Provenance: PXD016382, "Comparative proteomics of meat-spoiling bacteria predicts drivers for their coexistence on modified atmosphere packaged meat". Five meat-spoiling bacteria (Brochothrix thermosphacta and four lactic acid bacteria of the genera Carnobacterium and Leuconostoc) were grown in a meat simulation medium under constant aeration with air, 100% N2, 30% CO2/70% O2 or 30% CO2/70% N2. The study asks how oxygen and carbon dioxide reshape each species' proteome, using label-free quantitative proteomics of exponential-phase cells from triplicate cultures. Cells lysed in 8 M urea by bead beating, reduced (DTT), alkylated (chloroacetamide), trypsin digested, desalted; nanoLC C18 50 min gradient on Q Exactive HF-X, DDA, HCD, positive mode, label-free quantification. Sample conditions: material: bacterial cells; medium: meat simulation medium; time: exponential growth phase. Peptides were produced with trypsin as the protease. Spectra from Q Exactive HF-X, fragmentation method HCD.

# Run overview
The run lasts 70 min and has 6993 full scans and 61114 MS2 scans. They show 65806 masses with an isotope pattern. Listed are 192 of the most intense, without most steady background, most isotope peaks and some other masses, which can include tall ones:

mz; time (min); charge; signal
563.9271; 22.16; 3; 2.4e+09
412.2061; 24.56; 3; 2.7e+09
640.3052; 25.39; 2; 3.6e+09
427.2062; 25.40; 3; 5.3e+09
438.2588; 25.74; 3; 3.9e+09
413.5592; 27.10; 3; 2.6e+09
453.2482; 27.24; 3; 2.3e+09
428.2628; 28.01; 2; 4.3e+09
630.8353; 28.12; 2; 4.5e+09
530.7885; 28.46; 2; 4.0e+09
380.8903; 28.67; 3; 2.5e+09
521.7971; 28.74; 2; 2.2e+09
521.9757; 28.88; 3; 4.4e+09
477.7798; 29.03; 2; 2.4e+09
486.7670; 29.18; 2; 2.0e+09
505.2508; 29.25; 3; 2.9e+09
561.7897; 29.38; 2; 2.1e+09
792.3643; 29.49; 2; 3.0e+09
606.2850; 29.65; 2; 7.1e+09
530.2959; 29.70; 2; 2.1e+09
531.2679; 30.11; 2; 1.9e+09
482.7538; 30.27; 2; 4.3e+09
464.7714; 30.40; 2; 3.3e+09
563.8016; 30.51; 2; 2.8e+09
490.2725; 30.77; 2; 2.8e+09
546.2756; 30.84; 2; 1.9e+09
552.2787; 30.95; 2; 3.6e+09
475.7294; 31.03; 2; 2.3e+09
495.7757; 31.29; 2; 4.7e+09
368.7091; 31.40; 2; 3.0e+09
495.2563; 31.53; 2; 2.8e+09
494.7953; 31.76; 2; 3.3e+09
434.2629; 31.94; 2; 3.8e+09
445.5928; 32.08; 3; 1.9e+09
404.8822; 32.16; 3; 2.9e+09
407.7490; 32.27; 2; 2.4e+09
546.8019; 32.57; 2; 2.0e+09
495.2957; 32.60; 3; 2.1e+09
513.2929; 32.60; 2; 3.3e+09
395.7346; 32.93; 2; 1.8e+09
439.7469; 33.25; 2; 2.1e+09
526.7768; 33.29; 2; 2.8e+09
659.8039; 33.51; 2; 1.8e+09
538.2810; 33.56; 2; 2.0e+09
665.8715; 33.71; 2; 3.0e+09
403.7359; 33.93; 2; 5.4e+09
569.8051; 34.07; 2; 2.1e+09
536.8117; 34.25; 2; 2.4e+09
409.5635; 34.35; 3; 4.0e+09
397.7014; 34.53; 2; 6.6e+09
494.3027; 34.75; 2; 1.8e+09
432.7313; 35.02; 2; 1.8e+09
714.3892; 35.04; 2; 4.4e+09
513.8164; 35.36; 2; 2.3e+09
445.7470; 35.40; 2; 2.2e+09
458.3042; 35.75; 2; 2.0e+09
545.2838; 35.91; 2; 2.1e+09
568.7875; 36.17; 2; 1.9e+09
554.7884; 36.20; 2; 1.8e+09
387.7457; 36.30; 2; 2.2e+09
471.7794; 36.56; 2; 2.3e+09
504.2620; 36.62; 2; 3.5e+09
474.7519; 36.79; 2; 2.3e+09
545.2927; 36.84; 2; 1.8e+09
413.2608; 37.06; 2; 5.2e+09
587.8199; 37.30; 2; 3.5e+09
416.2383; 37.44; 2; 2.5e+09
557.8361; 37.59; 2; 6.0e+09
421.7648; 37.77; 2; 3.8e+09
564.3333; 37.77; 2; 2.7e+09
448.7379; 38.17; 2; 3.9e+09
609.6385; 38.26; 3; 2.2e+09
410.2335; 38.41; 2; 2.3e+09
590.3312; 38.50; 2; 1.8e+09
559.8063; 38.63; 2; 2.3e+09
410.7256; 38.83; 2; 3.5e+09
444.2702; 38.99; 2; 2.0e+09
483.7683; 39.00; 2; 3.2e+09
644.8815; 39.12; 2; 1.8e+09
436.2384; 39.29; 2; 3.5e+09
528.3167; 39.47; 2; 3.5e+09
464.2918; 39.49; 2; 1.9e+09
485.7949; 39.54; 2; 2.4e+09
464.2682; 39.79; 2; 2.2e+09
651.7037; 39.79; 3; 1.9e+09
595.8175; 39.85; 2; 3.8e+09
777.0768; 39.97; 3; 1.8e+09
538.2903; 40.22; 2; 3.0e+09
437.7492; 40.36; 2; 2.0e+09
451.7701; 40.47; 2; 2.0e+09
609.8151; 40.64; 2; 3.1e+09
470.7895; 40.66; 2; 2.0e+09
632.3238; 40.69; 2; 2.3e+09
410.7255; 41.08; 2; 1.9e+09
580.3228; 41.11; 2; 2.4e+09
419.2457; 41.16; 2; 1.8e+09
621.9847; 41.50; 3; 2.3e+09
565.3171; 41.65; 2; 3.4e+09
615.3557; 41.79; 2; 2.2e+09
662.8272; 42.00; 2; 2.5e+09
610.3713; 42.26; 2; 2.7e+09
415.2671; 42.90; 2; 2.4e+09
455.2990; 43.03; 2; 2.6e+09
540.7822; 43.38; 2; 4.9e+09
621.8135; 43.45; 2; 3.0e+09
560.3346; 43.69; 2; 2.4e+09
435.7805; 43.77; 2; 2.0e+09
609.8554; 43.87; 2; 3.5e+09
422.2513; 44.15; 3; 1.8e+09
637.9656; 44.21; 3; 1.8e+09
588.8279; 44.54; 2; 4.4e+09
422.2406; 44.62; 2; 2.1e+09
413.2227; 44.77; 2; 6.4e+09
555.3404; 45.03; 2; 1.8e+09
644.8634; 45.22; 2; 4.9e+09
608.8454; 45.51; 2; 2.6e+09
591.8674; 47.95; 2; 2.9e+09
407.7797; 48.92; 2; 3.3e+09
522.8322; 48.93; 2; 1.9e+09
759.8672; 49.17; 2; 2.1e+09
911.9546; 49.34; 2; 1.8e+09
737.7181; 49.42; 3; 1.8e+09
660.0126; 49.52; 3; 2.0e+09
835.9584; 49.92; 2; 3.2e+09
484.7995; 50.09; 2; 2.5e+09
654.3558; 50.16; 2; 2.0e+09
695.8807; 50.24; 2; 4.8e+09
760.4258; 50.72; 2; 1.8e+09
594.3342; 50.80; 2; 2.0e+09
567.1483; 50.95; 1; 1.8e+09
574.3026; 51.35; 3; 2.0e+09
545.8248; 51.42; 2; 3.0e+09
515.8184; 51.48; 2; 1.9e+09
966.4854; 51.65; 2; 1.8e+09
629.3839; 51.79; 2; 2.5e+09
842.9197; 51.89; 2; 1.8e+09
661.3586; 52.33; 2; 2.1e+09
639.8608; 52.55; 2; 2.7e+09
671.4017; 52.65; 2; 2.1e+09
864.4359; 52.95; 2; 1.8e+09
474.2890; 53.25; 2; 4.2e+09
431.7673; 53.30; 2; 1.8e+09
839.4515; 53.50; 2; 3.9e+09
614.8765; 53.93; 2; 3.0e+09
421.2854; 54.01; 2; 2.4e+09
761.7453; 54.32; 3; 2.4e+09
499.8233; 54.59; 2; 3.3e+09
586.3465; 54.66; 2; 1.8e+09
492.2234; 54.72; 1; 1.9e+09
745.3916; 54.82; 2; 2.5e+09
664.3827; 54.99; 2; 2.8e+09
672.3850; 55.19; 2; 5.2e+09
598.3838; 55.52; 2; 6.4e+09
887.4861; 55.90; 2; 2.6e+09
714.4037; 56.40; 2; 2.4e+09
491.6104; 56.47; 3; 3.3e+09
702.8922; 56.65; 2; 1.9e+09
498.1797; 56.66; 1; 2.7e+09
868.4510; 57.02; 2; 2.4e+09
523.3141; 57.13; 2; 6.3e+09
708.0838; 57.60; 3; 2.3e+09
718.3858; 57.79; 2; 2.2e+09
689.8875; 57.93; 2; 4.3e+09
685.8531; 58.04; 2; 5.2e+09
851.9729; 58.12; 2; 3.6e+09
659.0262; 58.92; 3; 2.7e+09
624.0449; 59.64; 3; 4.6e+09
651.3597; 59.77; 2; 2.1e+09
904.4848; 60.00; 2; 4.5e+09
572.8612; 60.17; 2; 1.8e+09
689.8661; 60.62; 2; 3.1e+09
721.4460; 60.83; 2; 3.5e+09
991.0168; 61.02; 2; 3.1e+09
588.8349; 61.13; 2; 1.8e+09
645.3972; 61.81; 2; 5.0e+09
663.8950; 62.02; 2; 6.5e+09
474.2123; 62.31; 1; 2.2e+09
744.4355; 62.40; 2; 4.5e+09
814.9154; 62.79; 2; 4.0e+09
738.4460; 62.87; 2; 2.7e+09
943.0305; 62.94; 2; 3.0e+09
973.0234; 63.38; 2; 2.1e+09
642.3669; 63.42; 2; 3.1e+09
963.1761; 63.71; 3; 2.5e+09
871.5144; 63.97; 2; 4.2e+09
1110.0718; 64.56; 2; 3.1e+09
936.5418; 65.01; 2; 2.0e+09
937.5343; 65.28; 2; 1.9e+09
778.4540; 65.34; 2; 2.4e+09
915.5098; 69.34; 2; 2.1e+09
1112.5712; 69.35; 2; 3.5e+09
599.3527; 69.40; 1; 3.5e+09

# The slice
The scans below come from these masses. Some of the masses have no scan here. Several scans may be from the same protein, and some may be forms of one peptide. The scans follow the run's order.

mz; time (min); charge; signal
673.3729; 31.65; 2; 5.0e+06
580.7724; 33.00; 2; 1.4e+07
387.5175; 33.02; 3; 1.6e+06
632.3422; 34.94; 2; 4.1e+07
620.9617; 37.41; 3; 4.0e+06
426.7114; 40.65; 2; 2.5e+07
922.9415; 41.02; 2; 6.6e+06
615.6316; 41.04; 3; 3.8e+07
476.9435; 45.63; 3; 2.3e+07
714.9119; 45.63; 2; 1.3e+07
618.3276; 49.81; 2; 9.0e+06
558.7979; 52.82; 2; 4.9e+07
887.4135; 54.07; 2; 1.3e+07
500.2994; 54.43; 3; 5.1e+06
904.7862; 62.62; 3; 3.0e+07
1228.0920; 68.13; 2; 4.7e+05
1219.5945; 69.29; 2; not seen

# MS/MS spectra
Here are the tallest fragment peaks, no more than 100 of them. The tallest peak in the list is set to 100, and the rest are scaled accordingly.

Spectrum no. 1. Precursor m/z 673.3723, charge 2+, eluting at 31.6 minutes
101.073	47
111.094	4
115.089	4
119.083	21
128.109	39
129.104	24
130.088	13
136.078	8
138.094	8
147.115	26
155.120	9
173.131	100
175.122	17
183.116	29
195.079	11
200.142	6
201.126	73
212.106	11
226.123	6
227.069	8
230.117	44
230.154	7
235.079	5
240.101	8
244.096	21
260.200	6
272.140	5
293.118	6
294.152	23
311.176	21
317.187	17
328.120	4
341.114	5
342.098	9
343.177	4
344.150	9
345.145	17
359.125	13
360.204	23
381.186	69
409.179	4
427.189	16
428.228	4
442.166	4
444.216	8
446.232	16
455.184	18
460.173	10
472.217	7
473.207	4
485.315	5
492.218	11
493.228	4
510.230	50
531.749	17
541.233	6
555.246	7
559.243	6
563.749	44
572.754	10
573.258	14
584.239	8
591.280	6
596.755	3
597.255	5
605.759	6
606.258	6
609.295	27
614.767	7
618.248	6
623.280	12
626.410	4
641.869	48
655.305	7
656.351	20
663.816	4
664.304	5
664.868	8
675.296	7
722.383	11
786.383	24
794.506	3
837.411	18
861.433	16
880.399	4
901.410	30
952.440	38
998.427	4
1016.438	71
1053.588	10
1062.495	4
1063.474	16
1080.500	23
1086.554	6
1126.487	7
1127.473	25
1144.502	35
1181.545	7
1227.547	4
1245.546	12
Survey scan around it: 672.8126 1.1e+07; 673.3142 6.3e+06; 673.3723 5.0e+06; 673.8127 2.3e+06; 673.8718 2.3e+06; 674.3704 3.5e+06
Peak annotations: none made
Interpretation: unknown

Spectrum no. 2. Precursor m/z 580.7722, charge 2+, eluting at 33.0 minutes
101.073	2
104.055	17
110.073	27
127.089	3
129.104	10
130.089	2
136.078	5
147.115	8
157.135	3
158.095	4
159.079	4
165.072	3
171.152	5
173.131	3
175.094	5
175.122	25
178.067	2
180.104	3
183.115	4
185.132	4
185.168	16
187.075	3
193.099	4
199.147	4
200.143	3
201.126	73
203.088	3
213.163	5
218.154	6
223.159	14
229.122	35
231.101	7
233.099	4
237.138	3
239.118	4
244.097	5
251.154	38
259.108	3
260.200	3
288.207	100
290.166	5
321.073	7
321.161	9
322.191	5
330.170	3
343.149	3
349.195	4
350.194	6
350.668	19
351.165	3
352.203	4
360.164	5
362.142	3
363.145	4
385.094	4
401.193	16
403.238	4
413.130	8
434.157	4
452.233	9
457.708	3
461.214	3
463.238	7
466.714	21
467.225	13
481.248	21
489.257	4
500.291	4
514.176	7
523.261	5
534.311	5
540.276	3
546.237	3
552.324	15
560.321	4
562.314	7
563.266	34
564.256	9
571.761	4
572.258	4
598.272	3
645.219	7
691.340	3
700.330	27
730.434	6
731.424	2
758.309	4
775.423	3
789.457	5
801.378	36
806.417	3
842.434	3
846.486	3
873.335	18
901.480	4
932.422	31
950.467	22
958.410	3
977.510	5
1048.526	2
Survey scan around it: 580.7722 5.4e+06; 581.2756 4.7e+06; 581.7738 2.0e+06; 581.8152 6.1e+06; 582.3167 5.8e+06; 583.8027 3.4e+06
Peak annotations: y1 +R at 175.122, y2 +I at 288.207, y3 +D at 403.238, y4 +C[Carbamidomethyl] at 563.266, y5 +H at 700.330, y5^2 at 350.668, y6 +T at 801.378, y6^2 at 401.193, y7 +M at 932.422, y7^2 at 466.714, y8^2 +I at 523.261, b2 +DI at 229.122, b3 +M at 360.164, b4 +T at 461.214, b5 +H at 598.272, b6 +C[Carbamidomethyl] at 758.309, b7 +D at 873.335, y1-NH3 at 158.095, y4-NH3 at 546.237, y7-H2O^2 at 457.708, a2 at 201.126, precursor-H2O^2 at 571.761, precursor-NH3^2 at 572.258, internal MT at 233.099, internal TH at 239.118, internal HC[Carbamidomethyl]D at 413.130, internal THC[Carbamidomethyl]D at 514.176, Imm-M at 104.055, Imm-H at 110.073
Interpretation: DIMTHC[Carbamidomethyl]DIR [near certain]
Source protein: Dihydroxyacetone kinase transcriptional activator DhaS (dhaS, A0AAW8RA78)

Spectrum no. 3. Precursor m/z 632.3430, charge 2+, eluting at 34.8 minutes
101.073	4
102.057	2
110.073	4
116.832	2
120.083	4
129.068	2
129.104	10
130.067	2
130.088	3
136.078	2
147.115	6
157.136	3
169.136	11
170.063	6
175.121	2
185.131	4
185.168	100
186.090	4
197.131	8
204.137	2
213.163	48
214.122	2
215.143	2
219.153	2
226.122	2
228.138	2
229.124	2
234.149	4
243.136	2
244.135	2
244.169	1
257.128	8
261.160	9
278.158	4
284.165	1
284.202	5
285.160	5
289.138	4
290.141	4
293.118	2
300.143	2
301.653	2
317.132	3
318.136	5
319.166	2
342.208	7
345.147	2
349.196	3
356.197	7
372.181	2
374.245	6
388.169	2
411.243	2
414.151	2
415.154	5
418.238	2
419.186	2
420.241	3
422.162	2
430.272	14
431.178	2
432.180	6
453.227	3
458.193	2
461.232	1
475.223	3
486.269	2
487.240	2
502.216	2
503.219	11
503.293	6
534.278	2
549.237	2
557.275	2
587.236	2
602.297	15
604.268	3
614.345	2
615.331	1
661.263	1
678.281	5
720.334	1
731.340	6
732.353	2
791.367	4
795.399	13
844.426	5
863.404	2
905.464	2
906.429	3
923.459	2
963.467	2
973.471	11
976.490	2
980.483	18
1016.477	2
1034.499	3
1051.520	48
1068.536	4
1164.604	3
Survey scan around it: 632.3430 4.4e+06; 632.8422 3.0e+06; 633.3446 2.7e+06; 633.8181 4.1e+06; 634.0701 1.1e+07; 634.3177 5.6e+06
Peak annotations: y1 +K at 147.115, y2 +N at 261.160, y3 +I at 374.245, y4 +E at 503.293, y6 +YE at 795.399, y7 +Q at 923.459, y8 +G at 980.483, y9 +A at 1051.520, y10 +I at 1164.604, b2 +VI at 213.163, b3 +A at 284.202, y1-H2O at 129.104, y1-NH3 at 130.088, y2-NH3 at 244.135, y7-NH3 at 906.429, y7-H2O^2 at 453.227, y9-NH3 at 1034.499, a2 at 185.168, internal AG at 129.068, internal IA-CO at 157.136, internal IA at 185.131, internal GQ at 186.090, internal EI-CO at 215.143, internal IN at 228.138, internal EI at 243.136, internal AGQ at 257.128, internal YE at 293.118, internal EEI at 372.181, internal YEE at 422.162, Imm-Q at 101.073, Imm-E at 102.057, Imm-Y at 136.078
Interpretation: VIAGQYEEINK [near certain]
Source protein: 3'-5' exonuclease (CKN69_08465, A0A5F0MEL2)

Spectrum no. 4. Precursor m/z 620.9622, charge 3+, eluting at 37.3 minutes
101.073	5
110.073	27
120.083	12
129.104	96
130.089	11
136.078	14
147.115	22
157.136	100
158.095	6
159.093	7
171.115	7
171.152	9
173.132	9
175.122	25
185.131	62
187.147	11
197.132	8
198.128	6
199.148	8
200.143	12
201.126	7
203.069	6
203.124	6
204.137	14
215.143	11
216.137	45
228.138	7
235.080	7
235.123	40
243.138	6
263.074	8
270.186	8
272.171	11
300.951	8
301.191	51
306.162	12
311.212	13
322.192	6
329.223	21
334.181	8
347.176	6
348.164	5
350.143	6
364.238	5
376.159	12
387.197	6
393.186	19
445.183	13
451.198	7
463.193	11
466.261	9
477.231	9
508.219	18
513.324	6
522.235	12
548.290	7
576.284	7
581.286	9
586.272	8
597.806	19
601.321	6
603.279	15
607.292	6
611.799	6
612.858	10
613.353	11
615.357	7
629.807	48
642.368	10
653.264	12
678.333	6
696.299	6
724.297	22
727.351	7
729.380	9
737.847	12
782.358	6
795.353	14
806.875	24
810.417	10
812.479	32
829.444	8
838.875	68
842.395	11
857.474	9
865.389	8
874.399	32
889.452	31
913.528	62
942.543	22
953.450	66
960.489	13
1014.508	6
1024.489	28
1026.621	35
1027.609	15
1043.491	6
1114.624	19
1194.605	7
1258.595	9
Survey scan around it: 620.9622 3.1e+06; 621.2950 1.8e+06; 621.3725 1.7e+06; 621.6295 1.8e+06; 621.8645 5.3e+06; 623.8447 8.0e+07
Peak annotations: y1 +R at 175.122, y3 +M[Oxidation]E at 451.198, y5 +LY at 727.351, y7 +PE at 953.450, y7^2 at 477.231, y8 +A at 1024.489, y9^2 +H at 581.286, y10 +P at 1258.595, y10^2 at 629.807, y12^2 +SE at 737.847, y13^2 +D at 795.353, y14^2 +S at 838.875, y15^2 +A at 874.399, b2 +LA at 185.131, b4 +SD at 387.197, b6 +SE at 603.279, y1-NH3 at 158.095, y7-CH4SO at 889.452, y8-CH4SO at 960.489, y10-CH4SO at 1194.605, y10-CH4SO^2 at 597.806, y14-CH4SO^2 at 806.875, y15-CH4SO^2 at 842.395, y15-H2O^2 at 865.389, a2 at 157.136, internal PHA at 306.162, Imm-H at 110.073, Imm-Y at 136.078
Interpretation: LASDSEPHAPELYM[Oxidation]ER [near certain]
Source protein: 3'-5' exonuclease (CKN69_08465, A0A5F0MEL2)
Probable second peptide in the scan: KSGLEISNLPGK [z=2] - y1 at 147.115, y2 at 204.137, b2 at 216.137, y3 at 301.191, y6 at 615.357, b9 at 942.543, y11 at 1114.624

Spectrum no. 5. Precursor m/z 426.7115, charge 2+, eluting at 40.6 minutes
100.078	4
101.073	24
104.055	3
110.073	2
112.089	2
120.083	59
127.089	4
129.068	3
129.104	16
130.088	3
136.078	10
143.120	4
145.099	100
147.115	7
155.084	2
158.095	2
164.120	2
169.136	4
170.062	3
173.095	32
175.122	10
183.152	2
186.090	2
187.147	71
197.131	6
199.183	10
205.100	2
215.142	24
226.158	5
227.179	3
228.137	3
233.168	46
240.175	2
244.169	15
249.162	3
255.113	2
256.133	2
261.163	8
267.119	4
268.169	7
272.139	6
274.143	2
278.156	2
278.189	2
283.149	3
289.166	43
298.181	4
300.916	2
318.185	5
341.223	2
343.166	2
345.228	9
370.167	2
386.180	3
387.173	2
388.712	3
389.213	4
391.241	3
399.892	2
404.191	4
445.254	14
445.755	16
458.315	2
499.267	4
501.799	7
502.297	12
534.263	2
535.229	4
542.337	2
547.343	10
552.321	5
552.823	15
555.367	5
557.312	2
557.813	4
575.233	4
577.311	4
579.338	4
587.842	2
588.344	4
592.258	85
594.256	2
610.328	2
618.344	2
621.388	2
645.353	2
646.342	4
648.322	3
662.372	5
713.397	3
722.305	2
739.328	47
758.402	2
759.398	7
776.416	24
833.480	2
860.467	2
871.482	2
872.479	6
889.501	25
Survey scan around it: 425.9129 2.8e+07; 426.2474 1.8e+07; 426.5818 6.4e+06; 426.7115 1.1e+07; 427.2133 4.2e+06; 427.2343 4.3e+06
Peak annotations: y1 +R at 175.122, y2 +N at 289.166, y3 +D at 404.191, y5 +GM at 592.258, y6 +F at 739.328, y6^2 at 370.167, b2 +IF at 261.163, b3 +G at 318.185, y1-NH3 at 158.095, y2-NH3 at 272.139, y3-H2O at 386.180, y5-NH3 at 575.233, y6-NH3 at 722.305, a2 at 233.168, Imm-M at 104.055, Imm-R-NH3 at 112.089, Imm-F at 120.083
Interpretation: IFGMDNR [near certain]
Source protein: 3'-5' exonuclease (CKN69_08465, A0A5F0MEL2)
Probable second peptide in the scan: TATLLNDRFPK [z=3] - y1 at 147.115, b2 at 173.095, y2 at 244.169, b3 at 274.143, y3 at 391.241, y4 at 547.343, y5 at 662.372, y6 at 776.416, y7 at 889.501

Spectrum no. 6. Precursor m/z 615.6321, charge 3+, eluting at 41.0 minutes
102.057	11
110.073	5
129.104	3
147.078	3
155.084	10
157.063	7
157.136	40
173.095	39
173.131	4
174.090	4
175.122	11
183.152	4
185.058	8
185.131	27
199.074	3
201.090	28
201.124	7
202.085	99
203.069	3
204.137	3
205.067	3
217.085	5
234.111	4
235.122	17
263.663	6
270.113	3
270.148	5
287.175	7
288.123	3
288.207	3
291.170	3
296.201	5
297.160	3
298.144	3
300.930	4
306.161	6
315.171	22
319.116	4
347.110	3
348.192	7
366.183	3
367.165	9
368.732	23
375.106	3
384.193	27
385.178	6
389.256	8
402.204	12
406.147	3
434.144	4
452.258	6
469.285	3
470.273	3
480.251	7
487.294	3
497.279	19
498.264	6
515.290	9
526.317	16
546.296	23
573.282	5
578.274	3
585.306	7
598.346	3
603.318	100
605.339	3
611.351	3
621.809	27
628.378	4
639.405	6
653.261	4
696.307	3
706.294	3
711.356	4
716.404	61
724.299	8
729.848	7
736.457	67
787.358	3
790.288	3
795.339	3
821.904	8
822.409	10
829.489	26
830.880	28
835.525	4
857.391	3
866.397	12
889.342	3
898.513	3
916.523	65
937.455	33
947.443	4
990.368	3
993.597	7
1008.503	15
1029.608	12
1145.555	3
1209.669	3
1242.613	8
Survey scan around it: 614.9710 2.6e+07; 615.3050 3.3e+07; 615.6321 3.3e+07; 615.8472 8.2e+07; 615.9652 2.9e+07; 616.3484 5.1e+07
Against scan 4, the neutral mass is about 15.99 Da lighter. Recurring here: scan 4's b2 and y1. Moved by the same mass, divided by the ion's charge: scan 4's y5 to 711.356, y7 to 937.455, y8 to 1008.503, y9^2 to 573.282, y10 to 1242.613.
Peak annotations: y1 +R at 175.122, y5 at 711.356, y7 +PE at 937.455, y8 +A at 1008.503, y9 +H at 1145.555, y9^2 at 573.282, y10 +P at 1242.613, y10^2 at 621.809, y12^2 +SE at 729.848, y13^2 +D at 787.358, y14^2 +S at 830.880, y15^2 +A at 866.397, b2 +LA at 185.131, y15-H2O^2 at 857.391, a2 at 157.136, Imm-E at 102.057, Imm-H at 110.073
Interpretation: LASDSEPHAPELYMER [near certain]
Source protein: 3'-5' exonuclease (CKN69_08465, A0A5F0MEL2)
Probable second peptide in the scan: SNISLIGPTGSGK [z=2] - b2 at 202.085, y2 at 204.137, y3 at 291.170, b3 at 315.171, y4 at 348.192, b4 at 402.204, b5 at 515.290, y6 at 546.296, y7 at 603.318, b6 at 628.378, y8 at 716.404, y9 at 829.489, y10 at 916.523, y11 at 1029.608

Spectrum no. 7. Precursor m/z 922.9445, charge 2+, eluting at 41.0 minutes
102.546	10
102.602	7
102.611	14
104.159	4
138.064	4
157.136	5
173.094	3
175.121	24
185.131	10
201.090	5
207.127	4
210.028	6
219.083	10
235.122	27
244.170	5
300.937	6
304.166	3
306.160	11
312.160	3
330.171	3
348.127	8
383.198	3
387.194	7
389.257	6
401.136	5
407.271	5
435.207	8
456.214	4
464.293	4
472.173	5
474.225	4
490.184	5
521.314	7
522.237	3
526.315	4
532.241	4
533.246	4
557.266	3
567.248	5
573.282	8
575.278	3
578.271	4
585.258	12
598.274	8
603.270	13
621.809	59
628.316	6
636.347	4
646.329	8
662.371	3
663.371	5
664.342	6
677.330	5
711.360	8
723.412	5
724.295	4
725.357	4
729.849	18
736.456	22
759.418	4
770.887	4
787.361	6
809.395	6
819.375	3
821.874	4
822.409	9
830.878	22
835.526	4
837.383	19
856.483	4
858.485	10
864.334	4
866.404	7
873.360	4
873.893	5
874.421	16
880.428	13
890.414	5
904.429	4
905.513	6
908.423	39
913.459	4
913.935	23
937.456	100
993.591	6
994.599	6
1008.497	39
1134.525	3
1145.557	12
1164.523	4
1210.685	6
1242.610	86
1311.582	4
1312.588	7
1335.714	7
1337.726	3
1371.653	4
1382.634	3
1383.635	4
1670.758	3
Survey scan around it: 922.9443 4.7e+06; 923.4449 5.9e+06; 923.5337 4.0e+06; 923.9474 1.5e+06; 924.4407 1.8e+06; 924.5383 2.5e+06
Same neutral mass as scan 6, in a different charge state and at about the same time. Recurring here: scan 6's y9, y9^2, y10, y10^2, y12^2, y13^2, y14^2 and y15^2.
Peak annotations: y1 +R at 175.121, y2 +E at 304.166, y3 +M at 435.207, y4 +Y at 598.274, y5 +L at 711.360, y7 +PE at 937.456, y8 +A at 1008.497, y9 +H at 1145.557, y9^2 at 573.282, y10 +P at 1242.610, y10^2 at 621.809, y11 +E at 1371.653, y12^2 +S at 729.849, y13^2 +D at 787.361, y14^2 +S at 830.878, y15^2 +A at 866.404, b2 +LA at 185.131, b4 +SD at 387.194, b5 +S at 474.225, b6 +E at 603.270, b8 +PH at 837.383, b9 +A at 908.423, b11 +PE at 1134.525, b15 at 1670.758, y11-H2O^2 at 677.330, y14-H2O^2 at 821.874, b5-H2O at 456.214, b6-H2O at 585.258, b8-H2O at 819.375, b9-H2O at 890.414, a2 at 157.136, a3 at 244.170, a6 at 575.278, a8 at 809.395, a9 at 880.428, precursor-H2O^2 at 913.935, internal PH-CO at 207.127, internal PH at 235.122, internal PHA at 306.160
Interpretation: LASDSEPHAPELYMER [near certain]
Source protein: 3'-5' exonuclease (CKN69_08465, A0A5F0MEL2)

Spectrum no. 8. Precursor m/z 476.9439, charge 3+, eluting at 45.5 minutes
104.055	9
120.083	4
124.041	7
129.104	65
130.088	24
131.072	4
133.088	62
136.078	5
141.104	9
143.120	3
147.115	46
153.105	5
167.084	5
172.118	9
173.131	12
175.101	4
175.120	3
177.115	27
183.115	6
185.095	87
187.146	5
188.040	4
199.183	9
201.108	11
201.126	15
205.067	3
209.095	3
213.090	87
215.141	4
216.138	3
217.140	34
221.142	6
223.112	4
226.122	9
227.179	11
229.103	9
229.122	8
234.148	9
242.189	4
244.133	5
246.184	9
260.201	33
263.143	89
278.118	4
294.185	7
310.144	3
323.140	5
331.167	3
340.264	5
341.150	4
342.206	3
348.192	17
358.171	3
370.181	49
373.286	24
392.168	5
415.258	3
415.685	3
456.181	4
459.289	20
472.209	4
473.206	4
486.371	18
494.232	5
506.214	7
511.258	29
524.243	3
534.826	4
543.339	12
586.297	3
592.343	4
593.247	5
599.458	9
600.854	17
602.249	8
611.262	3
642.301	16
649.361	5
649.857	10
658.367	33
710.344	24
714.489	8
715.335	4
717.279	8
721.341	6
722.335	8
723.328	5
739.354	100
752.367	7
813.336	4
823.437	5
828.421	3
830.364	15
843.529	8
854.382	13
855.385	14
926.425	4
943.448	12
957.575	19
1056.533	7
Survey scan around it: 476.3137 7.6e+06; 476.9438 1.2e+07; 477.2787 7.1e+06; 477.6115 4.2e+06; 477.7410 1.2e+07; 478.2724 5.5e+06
Peak annotations: y1 +K at 147.115, y2 +L at 260.201, y3 +L at 373.286, y3^2 at 187.146, y4 +I at 486.371, y5 +I at 599.458, y6 +D at 714.489, y7 +E at 843.529, y8 +N at 957.575, y9^2 +K at 543.339, y10^2 +D at 600.854, y11^2 +D at 658.367, b2 +ID at 229.122, b6 at 715.335, b6^2 at 358.171, b7 +D at 830.364, b7^2 at 415.685, b8 +I at 943.448, b9 +I at 1056.533, y1-H2O at 129.104, y1-NH3 at 130.088, y2-H2O at 242.189, y9-NH3^2 at 534.826, y10-NH3^2 at 592.343, y11-H2O^2 at 649.361, y11-NH3^2 at 649.857, b7-NH3 at 813.336, b8-NH3 at 926.425, a2 at 201.126, internal IIL at 340.264, internal DII at 342.206, internal NEDI at 472.209, internal DDKN at 473.206
Interpretation: IDDKNEDIILLK [near certain]
Source protein: 3'-5' exonuclease (CKN69_08465, A0A5F0MEL2)

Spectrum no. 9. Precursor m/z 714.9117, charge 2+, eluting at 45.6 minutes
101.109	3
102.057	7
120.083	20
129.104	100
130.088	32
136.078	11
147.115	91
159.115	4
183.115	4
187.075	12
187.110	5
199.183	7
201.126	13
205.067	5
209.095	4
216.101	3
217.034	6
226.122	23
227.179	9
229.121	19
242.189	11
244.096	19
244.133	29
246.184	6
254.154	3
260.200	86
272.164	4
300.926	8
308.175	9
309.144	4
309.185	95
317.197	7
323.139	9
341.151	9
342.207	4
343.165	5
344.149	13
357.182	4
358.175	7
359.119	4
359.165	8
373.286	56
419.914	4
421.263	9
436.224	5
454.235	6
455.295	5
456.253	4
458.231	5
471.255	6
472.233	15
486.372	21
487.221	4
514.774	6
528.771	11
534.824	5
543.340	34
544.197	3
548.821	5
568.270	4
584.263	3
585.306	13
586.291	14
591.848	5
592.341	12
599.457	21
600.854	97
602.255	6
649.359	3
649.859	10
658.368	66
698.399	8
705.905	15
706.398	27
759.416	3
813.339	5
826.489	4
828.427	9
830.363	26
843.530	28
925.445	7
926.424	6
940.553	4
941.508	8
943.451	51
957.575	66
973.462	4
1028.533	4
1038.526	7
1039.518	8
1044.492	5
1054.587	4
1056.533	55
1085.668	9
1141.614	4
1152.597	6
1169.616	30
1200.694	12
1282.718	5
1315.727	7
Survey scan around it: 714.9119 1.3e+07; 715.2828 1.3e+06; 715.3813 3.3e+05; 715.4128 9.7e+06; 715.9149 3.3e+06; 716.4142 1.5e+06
Same neutral mass as scan 8, at another charge and at about the same time. Recurring here: scan 8's y3, y4, y5, y7, y8, y9^2, y10^2 and y11^2.
Peak annotations: y1 +K at 147.115, y2 +L at 260.200, y3 +L at 373.286, y4 +I at 486.372, y5 +I at 599.457, y7 +ED at 843.530, y8 +N at 957.575, y9 +K at 1085.668, y9^2 at 543.340, y10 +D at 1200.694, y10^2 at 600.854, y11 +D at 1315.727, y11^2 at 658.368, b2 +ID at 229.121, b3 +D at 344.149, b5 +KN at 586.291, b6^2 +E at 358.175, b7 +D at 830.363, b8 +I at 943.451, b8^2 at 472.233, b9 +I at 1056.533, b9^2 at 528.771, b10 +L at 1169.616, y1-H2O at 129.104, y1-NH3 at 130.088, y2-H2O at 242.189, y8-NH3 at 940.553, y9-NH3^2 at 534.824, y10-H2O^2 at 591.848, y10-NH3^2 at 592.341, y11-H2O^2 at 649.359, y11-NH3^2 at 649.859, b4-H2O at 454.235, b7-NH3 at 813.339, b8-H2O at 925.445, b8-NH3 at 926.424, b9-H2O at 1038.526, b10-NH3 at 1152.597, a2 at 201.126, a9 at 1028.533, precursor-H2O^2 at 705.905, precursor-NH3^2 at 706.398, internal II-CO at 199.183, internal NE-CO at 216.101, internal II at 227.179, internal NE at 244.096, internal DK at 244.133, internal DII at 342.207, internal DIIL at 455.295, internal DKNE at 487.221, Imm-K at 101.109, Imm-E at 102.057
Interpretation: IDDKNEDIILLK [near certain]
Source protein: 3'-5' exonuclease (CKN69_08465, A0A5F0MEL2)

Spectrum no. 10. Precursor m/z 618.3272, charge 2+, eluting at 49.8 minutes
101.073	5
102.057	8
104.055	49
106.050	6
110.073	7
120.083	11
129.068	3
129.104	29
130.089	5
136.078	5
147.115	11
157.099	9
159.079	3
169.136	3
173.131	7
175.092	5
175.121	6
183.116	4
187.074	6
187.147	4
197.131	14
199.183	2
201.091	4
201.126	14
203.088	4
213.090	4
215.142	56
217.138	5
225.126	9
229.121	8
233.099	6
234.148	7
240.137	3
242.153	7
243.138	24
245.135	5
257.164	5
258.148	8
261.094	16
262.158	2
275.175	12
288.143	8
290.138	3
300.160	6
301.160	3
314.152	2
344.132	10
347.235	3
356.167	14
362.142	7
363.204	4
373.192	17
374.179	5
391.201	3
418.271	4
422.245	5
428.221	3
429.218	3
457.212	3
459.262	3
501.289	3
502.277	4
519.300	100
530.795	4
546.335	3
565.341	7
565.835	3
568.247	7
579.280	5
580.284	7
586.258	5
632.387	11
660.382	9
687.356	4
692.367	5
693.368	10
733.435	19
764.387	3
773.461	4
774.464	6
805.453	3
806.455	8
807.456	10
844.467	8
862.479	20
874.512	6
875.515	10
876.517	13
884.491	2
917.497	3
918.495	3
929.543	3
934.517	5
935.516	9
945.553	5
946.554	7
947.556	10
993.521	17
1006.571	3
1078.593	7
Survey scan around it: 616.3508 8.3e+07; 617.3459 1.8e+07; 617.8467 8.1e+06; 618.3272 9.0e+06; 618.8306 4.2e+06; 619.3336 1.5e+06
Peak annotations: y1 +K at 147.115, y2 +Q at 275.175, y3 +F at 422.245, y4 +P at 519.300, y5 +I at 632.387, y6 +T at 733.435, y7 +E at 862.479, y8 +M at 993.521, b2 +EL at 243.138, b3 +M at 374.179, y1-H2O at 129.104, y1-NH3 at 130.089, y2-H2O at 257.164, y2-NH3 at 258.148, y4-H2O at 501.289, y4-NH3 at 502.277, y7-H2O at 844.467, b2-H2O at 225.126, b3-H2O at 356.167, b5-H2O at 586.258, a1 at 102.057, a2 at 215.142, internal LM-CO at 217.138, internal ME-CO at 233.099, internal LM at 245.135, internal ME at 261.094, internal MET-H2O at 344.132, internal MET at 362.142, internal PFQ at 373.192, Imm-Q at 101.073, Imm-M at 104.055, Imm-F at 120.083
Interpretation: ELMETIPFQK [near certain]
Source protein: Dihydroxyacetone kinase transcriptional activator DhaS (dhaS, A0AAW8RA78)
Probable second peptide in the scan: DAIQLITDTSR [z=2] - y1 at 175.121, b2 at 187.074, b3 at 300.160, y3 at 363.204, b4 at 428.221, y5 at 579.280, y6 at 692.367, y7 at 805.453

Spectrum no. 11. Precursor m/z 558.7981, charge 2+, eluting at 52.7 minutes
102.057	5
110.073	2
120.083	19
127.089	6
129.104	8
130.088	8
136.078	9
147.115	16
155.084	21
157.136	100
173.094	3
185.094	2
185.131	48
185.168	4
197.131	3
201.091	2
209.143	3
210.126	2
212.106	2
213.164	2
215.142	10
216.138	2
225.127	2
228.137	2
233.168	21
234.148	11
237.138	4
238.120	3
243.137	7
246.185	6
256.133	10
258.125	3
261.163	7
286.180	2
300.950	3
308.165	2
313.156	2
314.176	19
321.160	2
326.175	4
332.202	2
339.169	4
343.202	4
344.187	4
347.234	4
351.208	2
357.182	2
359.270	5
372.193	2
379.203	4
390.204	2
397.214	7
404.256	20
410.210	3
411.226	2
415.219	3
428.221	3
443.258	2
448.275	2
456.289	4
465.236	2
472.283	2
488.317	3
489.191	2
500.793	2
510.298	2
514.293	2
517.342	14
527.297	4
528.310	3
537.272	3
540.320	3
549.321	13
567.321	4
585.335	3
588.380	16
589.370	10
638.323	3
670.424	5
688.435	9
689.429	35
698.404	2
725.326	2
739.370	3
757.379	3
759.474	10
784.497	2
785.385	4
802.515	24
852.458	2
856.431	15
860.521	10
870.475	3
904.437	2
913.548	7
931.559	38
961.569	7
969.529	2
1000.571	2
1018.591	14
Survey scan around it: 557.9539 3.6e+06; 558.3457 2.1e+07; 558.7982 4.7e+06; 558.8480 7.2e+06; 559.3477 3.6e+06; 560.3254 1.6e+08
Peak annotations: y1 +K at 147.115, y3 +QD at 390.204, y4 +F at 537.272, y5 +T at 638.323, y6 +F at 785.385, y7 +A at 856.431, b2 +FI at 261.163, b3 +A at 332.202, y1-H2O at 129.104, y1-NH3 at 130.088, y3-H2O at 372.193, a2 at 233.168, Imm-F at 120.083
Interpretation: FIAFTFQDK [very likely]
Source protein: 3'-5' exonuclease (CKN69_08465, A0A5F0MEL2)
Probable second peptide in the scan: AIELTALGLSK [z=2] - b2 at 185.131, y2 at 234.148, b3 at 314.176, y3 at 347.234, y4 at 404.256, y5 at 517.342, b5 at 528.310, y6 at 588.380, y7 at 689.429, y8 at 802.515, y9 at 931.559

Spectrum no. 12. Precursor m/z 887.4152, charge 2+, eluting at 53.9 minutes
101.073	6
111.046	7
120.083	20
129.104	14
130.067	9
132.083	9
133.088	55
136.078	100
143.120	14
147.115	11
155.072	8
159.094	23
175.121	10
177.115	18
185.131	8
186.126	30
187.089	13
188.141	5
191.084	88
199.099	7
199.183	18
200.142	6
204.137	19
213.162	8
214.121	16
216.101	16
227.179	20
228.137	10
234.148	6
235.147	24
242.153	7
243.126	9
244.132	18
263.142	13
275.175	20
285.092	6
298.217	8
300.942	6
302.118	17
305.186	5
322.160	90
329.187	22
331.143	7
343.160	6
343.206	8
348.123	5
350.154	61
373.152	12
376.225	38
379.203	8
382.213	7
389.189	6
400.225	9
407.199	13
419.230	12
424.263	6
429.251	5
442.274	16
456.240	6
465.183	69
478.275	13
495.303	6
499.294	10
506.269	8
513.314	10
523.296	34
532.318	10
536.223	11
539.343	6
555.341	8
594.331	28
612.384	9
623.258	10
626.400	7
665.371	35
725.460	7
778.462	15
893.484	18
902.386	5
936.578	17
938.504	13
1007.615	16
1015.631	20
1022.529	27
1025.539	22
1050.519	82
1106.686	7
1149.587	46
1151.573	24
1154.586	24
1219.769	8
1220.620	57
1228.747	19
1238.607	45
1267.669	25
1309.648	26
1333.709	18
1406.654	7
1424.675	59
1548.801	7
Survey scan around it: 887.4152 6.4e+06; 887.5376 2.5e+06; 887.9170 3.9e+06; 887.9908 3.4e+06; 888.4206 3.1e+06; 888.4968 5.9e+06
Peak annotations: y1 +K at 147.115, y2 +G at 204.137, y3 +A at 275.175, y4 +T at 376.225, y5 +F at 523.296, y6 +A at 594.331, y7 +A at 665.371, y8 +I at 778.462, y9 +D at 893.484, y10 +E at 1022.529, y11 +E at 1151.573, y12 +S at 1238.607, y13 +A at 1309.648, y14 +D at 1424.675, b2 +YW at 350.154, b3 +D at 465.183, b4 +A at 536.223, b5 +S at 623.258, y1-H2O at 129.104, y2-H2O at 186.126, y5-NH3 at 506.269, y14-H2O at 1406.654, a2 at 322.160, internal IA at 185.131, internal WD at 302.118, Imm-F at 120.083, Imm-Y at 136.078, Imm-W at 159.094
Interpretation: YWDASEEDIAAFTAGK [near certain]
Source protein: 3'-5' exonuclease (CKN69_08465, A0A5F0MEL2)
Probable second peptide in the scan: VYSGVLESGSYVLNASK [z=2] - y2 at 234.148, b2 at 263.142, y3 at 305.186, b4 at 407.199, y4 at 419.230, y5 at 532.318, y9 at 938.504, y10 at 1025.539, y11 at 1154.586, y12 at 1267.669

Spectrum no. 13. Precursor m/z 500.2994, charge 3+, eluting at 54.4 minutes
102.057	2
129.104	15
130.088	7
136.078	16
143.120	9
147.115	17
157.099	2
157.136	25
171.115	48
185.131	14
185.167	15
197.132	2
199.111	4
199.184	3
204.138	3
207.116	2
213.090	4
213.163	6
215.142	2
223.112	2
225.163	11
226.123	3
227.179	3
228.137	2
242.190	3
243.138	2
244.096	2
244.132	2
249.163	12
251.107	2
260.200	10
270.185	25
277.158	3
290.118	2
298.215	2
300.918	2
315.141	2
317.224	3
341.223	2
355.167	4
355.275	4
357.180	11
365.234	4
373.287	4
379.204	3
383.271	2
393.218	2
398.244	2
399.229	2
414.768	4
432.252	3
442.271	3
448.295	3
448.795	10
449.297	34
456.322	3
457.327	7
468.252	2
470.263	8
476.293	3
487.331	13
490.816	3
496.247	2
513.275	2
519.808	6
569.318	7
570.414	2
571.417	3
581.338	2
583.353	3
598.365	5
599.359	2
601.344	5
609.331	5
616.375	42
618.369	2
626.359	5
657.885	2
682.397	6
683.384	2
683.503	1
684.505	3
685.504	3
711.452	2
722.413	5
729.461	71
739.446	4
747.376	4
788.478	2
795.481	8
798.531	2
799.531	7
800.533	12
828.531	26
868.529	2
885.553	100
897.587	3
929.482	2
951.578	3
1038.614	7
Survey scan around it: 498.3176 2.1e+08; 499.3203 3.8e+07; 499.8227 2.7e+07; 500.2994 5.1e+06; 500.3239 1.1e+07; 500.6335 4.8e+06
Peak annotations: y1 +K at 147.115, y2 +G at 204.138, y3 +L at 317.224, y4 +D at 432.252, y5 +H at 569.318, y6 +L at 682.397, y7 +I at 795.481, y7^2 at 398.244, y9 +GV at 951.578, y9^2 at 476.293, y10 +S at 1038.614, y10^2 at 519.808, y11^2 +Y at 601.344, y12^2 +L at 657.885, b2 +AL at 185.131, b3 +L at 298.215, y1-H2O at 129.104, y1-NH3 at 130.088, a2 at 157.136, Imm-Y at 136.078
Interpretation: ALLYSGVILHDLGK [near certain]
Source protein: 3'-5' exonuclease (CKN69_08465, A0A5F0MEL2)
Probable second peptide in the scan: IGVIENLLK [z=2] - b2 at 171.115, y2 at 260.200, b3 at 270.185, y3 at 373.287, b4 at 383.271, y4 at 487.331, y5 at 616.375, b6 at 626.359, y6 at 729.461, b7 at 739.446, y7 at 828.531, y8 at 885.553

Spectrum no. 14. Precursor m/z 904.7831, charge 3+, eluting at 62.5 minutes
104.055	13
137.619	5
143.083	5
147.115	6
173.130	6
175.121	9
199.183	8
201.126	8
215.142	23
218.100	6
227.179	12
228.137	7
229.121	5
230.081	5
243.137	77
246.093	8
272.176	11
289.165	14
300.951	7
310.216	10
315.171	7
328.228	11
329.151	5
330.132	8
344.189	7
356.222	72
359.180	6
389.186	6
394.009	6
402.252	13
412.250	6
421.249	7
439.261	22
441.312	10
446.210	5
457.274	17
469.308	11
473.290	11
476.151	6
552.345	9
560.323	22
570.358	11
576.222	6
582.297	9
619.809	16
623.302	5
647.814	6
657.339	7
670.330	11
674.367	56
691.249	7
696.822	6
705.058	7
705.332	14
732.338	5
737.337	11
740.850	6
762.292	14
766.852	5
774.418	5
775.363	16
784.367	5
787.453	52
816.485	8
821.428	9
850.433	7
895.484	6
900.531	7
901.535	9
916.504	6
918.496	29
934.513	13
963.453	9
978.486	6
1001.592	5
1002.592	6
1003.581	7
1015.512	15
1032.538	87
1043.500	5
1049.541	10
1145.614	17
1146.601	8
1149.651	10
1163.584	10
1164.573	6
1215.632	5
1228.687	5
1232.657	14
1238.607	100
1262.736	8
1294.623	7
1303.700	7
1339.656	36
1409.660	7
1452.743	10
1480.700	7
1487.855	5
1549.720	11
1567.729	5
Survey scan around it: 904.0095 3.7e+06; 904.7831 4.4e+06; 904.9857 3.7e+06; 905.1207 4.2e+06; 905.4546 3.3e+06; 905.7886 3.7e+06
Peak annotations: y1 +R at 175.121, y2 +N at 289.165, y3 +L at 402.252, y4 +A at 473.290, y5 +S at 560.323, y6 +N at 674.367, y7 +L at 787.453, y8 +M at 918.496, y9 +N at 1032.538, y10 +I at 1145.614, y11 +S at 1232.657, y12 +A at 1303.700, b3 +EAE at 330.132, b7 at 821.428, b8 +I at 934.513, b9 +D at 1049.541, b10 +N at 1163.584, b10^2 at 582.297, b11 +M at 1294.623, b11^2 at 647.814, b12 +D at 1409.660, b12^2 at 705.332, b13 +A at 1480.700, b13^2 at 740.850, b14 +S at 1567.729, b14^2 at 784.367, b17^2 +INM at 963.453, y6-NH3 at 657.339, y9-NH3 at 1015.512, y11-NH3 at 1215.632, b8-H2O at 916.504, b12-NH3^2 at 696.822, b13-NH3^2 at 732.338, b14-H2O at 1549.720, b14-H2O^2 at 775.363, internal SI-CO at 173.130, internal IL-CO at 199.183, internal SI at 201.126, internal NM-CO at 218.100, internal IL at 227.179, internal IN at 228.137, internal ID at 229.121, internal DN at 230.081, internal NM at 246.093, internal SIN at 315.171, internal INM at 359.180, internal SINM at 446.210, internal DNMD at 476.151, Imm-M at 104.055
Interpretation: EAEILHQIDNMDASINMLNSALNR [very likely]
Source protein: 3'-5' exonuclease (CKN69_08465, A0A5F0MEL2)
Probable second peptide in the scan: IELLTPYQINMDMVK [z=2] - y1 at 147.115, b2 at 243.137, b3 at 356.222, b4 at 469.308, b5 at 570.358, y5 at 623.302, y6 at 737.337, y7 at 850.433, y8 at 978.486, y10 at 1238.607, y11 at 1339.656, y12 at 1452.743

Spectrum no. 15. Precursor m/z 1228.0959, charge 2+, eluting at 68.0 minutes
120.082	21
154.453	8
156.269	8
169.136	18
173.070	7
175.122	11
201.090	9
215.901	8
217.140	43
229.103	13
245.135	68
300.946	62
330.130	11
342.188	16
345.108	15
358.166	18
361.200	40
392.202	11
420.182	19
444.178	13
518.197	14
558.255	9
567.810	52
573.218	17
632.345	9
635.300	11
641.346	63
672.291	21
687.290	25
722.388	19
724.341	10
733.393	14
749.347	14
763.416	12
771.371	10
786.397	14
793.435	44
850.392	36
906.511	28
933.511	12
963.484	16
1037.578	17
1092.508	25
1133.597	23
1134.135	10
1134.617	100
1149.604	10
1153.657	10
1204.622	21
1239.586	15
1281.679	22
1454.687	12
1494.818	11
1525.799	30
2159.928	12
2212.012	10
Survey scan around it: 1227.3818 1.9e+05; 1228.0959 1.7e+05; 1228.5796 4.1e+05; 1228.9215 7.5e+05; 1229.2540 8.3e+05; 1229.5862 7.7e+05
Peak annotations: y1 +R at 175.122, y5 at 635.300, y6 +N at 749.347, y7 +T at 850.392, y8 +I at 963.484, y9 +E at 1092.508, y10 +F at 1239.586, b3 +EDI at 358.166, b5 +AE at 558.255, b6 +E at 687.290, y7-CH4SO at 786.397, Imm-F at 120.082
Interpretation: EDIAEEINSTLFEITNANM[Oxidation]QR isolated at M+1 [very likely]
Source protein: 3'-5' exonuclease (CKN69_08465, A0A5F0MEL2)

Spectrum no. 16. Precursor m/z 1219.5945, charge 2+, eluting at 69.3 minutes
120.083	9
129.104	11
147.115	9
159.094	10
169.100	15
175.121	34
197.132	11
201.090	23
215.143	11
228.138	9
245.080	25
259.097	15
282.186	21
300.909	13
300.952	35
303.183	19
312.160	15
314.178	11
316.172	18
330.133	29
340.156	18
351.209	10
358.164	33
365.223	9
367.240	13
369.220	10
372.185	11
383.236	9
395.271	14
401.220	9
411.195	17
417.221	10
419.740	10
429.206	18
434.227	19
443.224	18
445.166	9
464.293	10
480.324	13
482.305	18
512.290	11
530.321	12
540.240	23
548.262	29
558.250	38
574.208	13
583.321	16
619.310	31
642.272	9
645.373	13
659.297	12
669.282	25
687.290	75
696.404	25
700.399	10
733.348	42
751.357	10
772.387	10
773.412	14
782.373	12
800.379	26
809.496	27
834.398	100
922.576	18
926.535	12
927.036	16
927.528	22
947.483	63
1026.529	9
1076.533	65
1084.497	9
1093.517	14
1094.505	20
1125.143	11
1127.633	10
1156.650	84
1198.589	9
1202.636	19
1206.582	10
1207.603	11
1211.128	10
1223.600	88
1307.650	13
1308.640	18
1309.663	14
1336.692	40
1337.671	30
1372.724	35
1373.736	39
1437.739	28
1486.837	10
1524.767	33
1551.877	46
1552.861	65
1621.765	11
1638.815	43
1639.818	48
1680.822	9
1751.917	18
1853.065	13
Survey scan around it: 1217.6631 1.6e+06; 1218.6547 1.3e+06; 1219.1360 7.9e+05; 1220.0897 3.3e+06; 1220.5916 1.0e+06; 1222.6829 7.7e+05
Peak annotations: y1 +R at 175.121, y2 +Q at 303.183, y3 +M at 434.227, y4 +N at 548.262, y5 +A at 619.310, y6 +N at 733.348, y7 +T at 834.398, y8 +I at 947.483, y9 +E at 1076.533, y10 +F at 1223.600, y11 +L at 1336.692, y12 +T at 1437.739, y13 +S at 1524.767, y14 +N at 1638.815, y15 +I at 1751.917, b2 +ED at 245.080, b3 +I at 358.164, b4 +A at 429.206, b5 +E at 558.250, b6 +E at 687.290, b7 +I at 800.379, y10-NH3 at 1206.582, y14-NH3 at 1621.765, b3-H2O at 340.156, b4-H2O at 411.195, b5-H2O at 540.240, b6-H2O at 669.282, b7-H2O at 782.373, b10-H2O at 1084.497, a6 at 659.297, a7 at 772.387, internal TL-H2O at 197.132, internal AE at 201.090, internal TL at 215.143, internal IN at 228.138, internal EE at 259.097, internal IAE at 314.178, internal AEE at 330.133, internal EEI at 372.185, internal IAEE at 443.224, Imm-F at 120.083, y14 13C at 1639.818
Interpretation: EDIAEEINSTLFEITNANMQR [near certain]
Source protein: 3'-5' exonuclease (CKN69_08465, A0A5F0MEL2)

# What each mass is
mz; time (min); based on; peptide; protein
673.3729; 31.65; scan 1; unknown; -
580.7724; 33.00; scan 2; DIMTHC[Carbamidomethyl]DIR; dhaS
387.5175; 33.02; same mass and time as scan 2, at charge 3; DIMTHC[Carbamidomethyl]DIR; dhaS
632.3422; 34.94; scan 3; VIAGQYEEINK; 3'-5' exonuclease (A0A5F0MEL2)
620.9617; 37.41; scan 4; LASDSEPHAPELYM[Oxidation]ER; 3'-5' exonuclease (A0A5F0MEL2)
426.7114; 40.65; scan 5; IFGMDNR; 3'-5' exonuclease (A0A5F0MEL2)
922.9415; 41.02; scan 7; LASDSEPHAPELYMER; 3'-5' exonuclease (A0A5F0MEL2)
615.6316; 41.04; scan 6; LASDSEPHAPELYMER; 3'-5' exonuclease (A0A5F0MEL2)
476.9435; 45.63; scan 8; IDDKNEDIILLK; 3'-5' exonuclease (A0A5F0MEL2)
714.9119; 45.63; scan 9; IDDKNEDIILLK; 3'-5' exonuclease (A0A5F0MEL2)
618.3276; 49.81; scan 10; ELMETIPFQK; dhaS
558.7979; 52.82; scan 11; FIAFTFQDK; 3'-5' exonuclease (A0A5F0MEL2)
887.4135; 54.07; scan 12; YWDASEEDIAAFTAGK; 3'-5' exonuclease (A0A5F0MEL2)
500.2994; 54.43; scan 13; ALLYSGVILHDLGK; 3'-5' exonuclease (A0A5F0MEL2)
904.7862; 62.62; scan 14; EAEILHQIDNMDASINMLNSALNR; 3'-5' exonuclease (A0A5F0MEL2)
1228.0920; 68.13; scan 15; EDIAEEINSTLFEITNANM[Oxidation]QR isolated at M+1; 3'-5' exonuclease (A0A5F0MEL2)
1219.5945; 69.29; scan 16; EDIAEEINSTLFEITNANMQR; 3'-5' exonuclease (A0A5F0MEL2)

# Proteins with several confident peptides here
- Scans 2 and 10: 2 peptides of Dihydroxyacetone kinase transcriptional activator DhaS (dhaS, A0AAW8RA78). These scans cover residues 17-26 and 31-39 of its 192 residues.
- Scans 3, 4, 5, 6, 7, 8, 9, 11, 12, 13, 14, 15 and 16: 9 peptides of 3'-5' exonuclease (CKN69_08465, A0A5F0MEL2). These scans cover residues 34-42, 50-65, 89-104, 110-130, 173-197, 235-246, 268-291 and 301-307 of its 320 residues.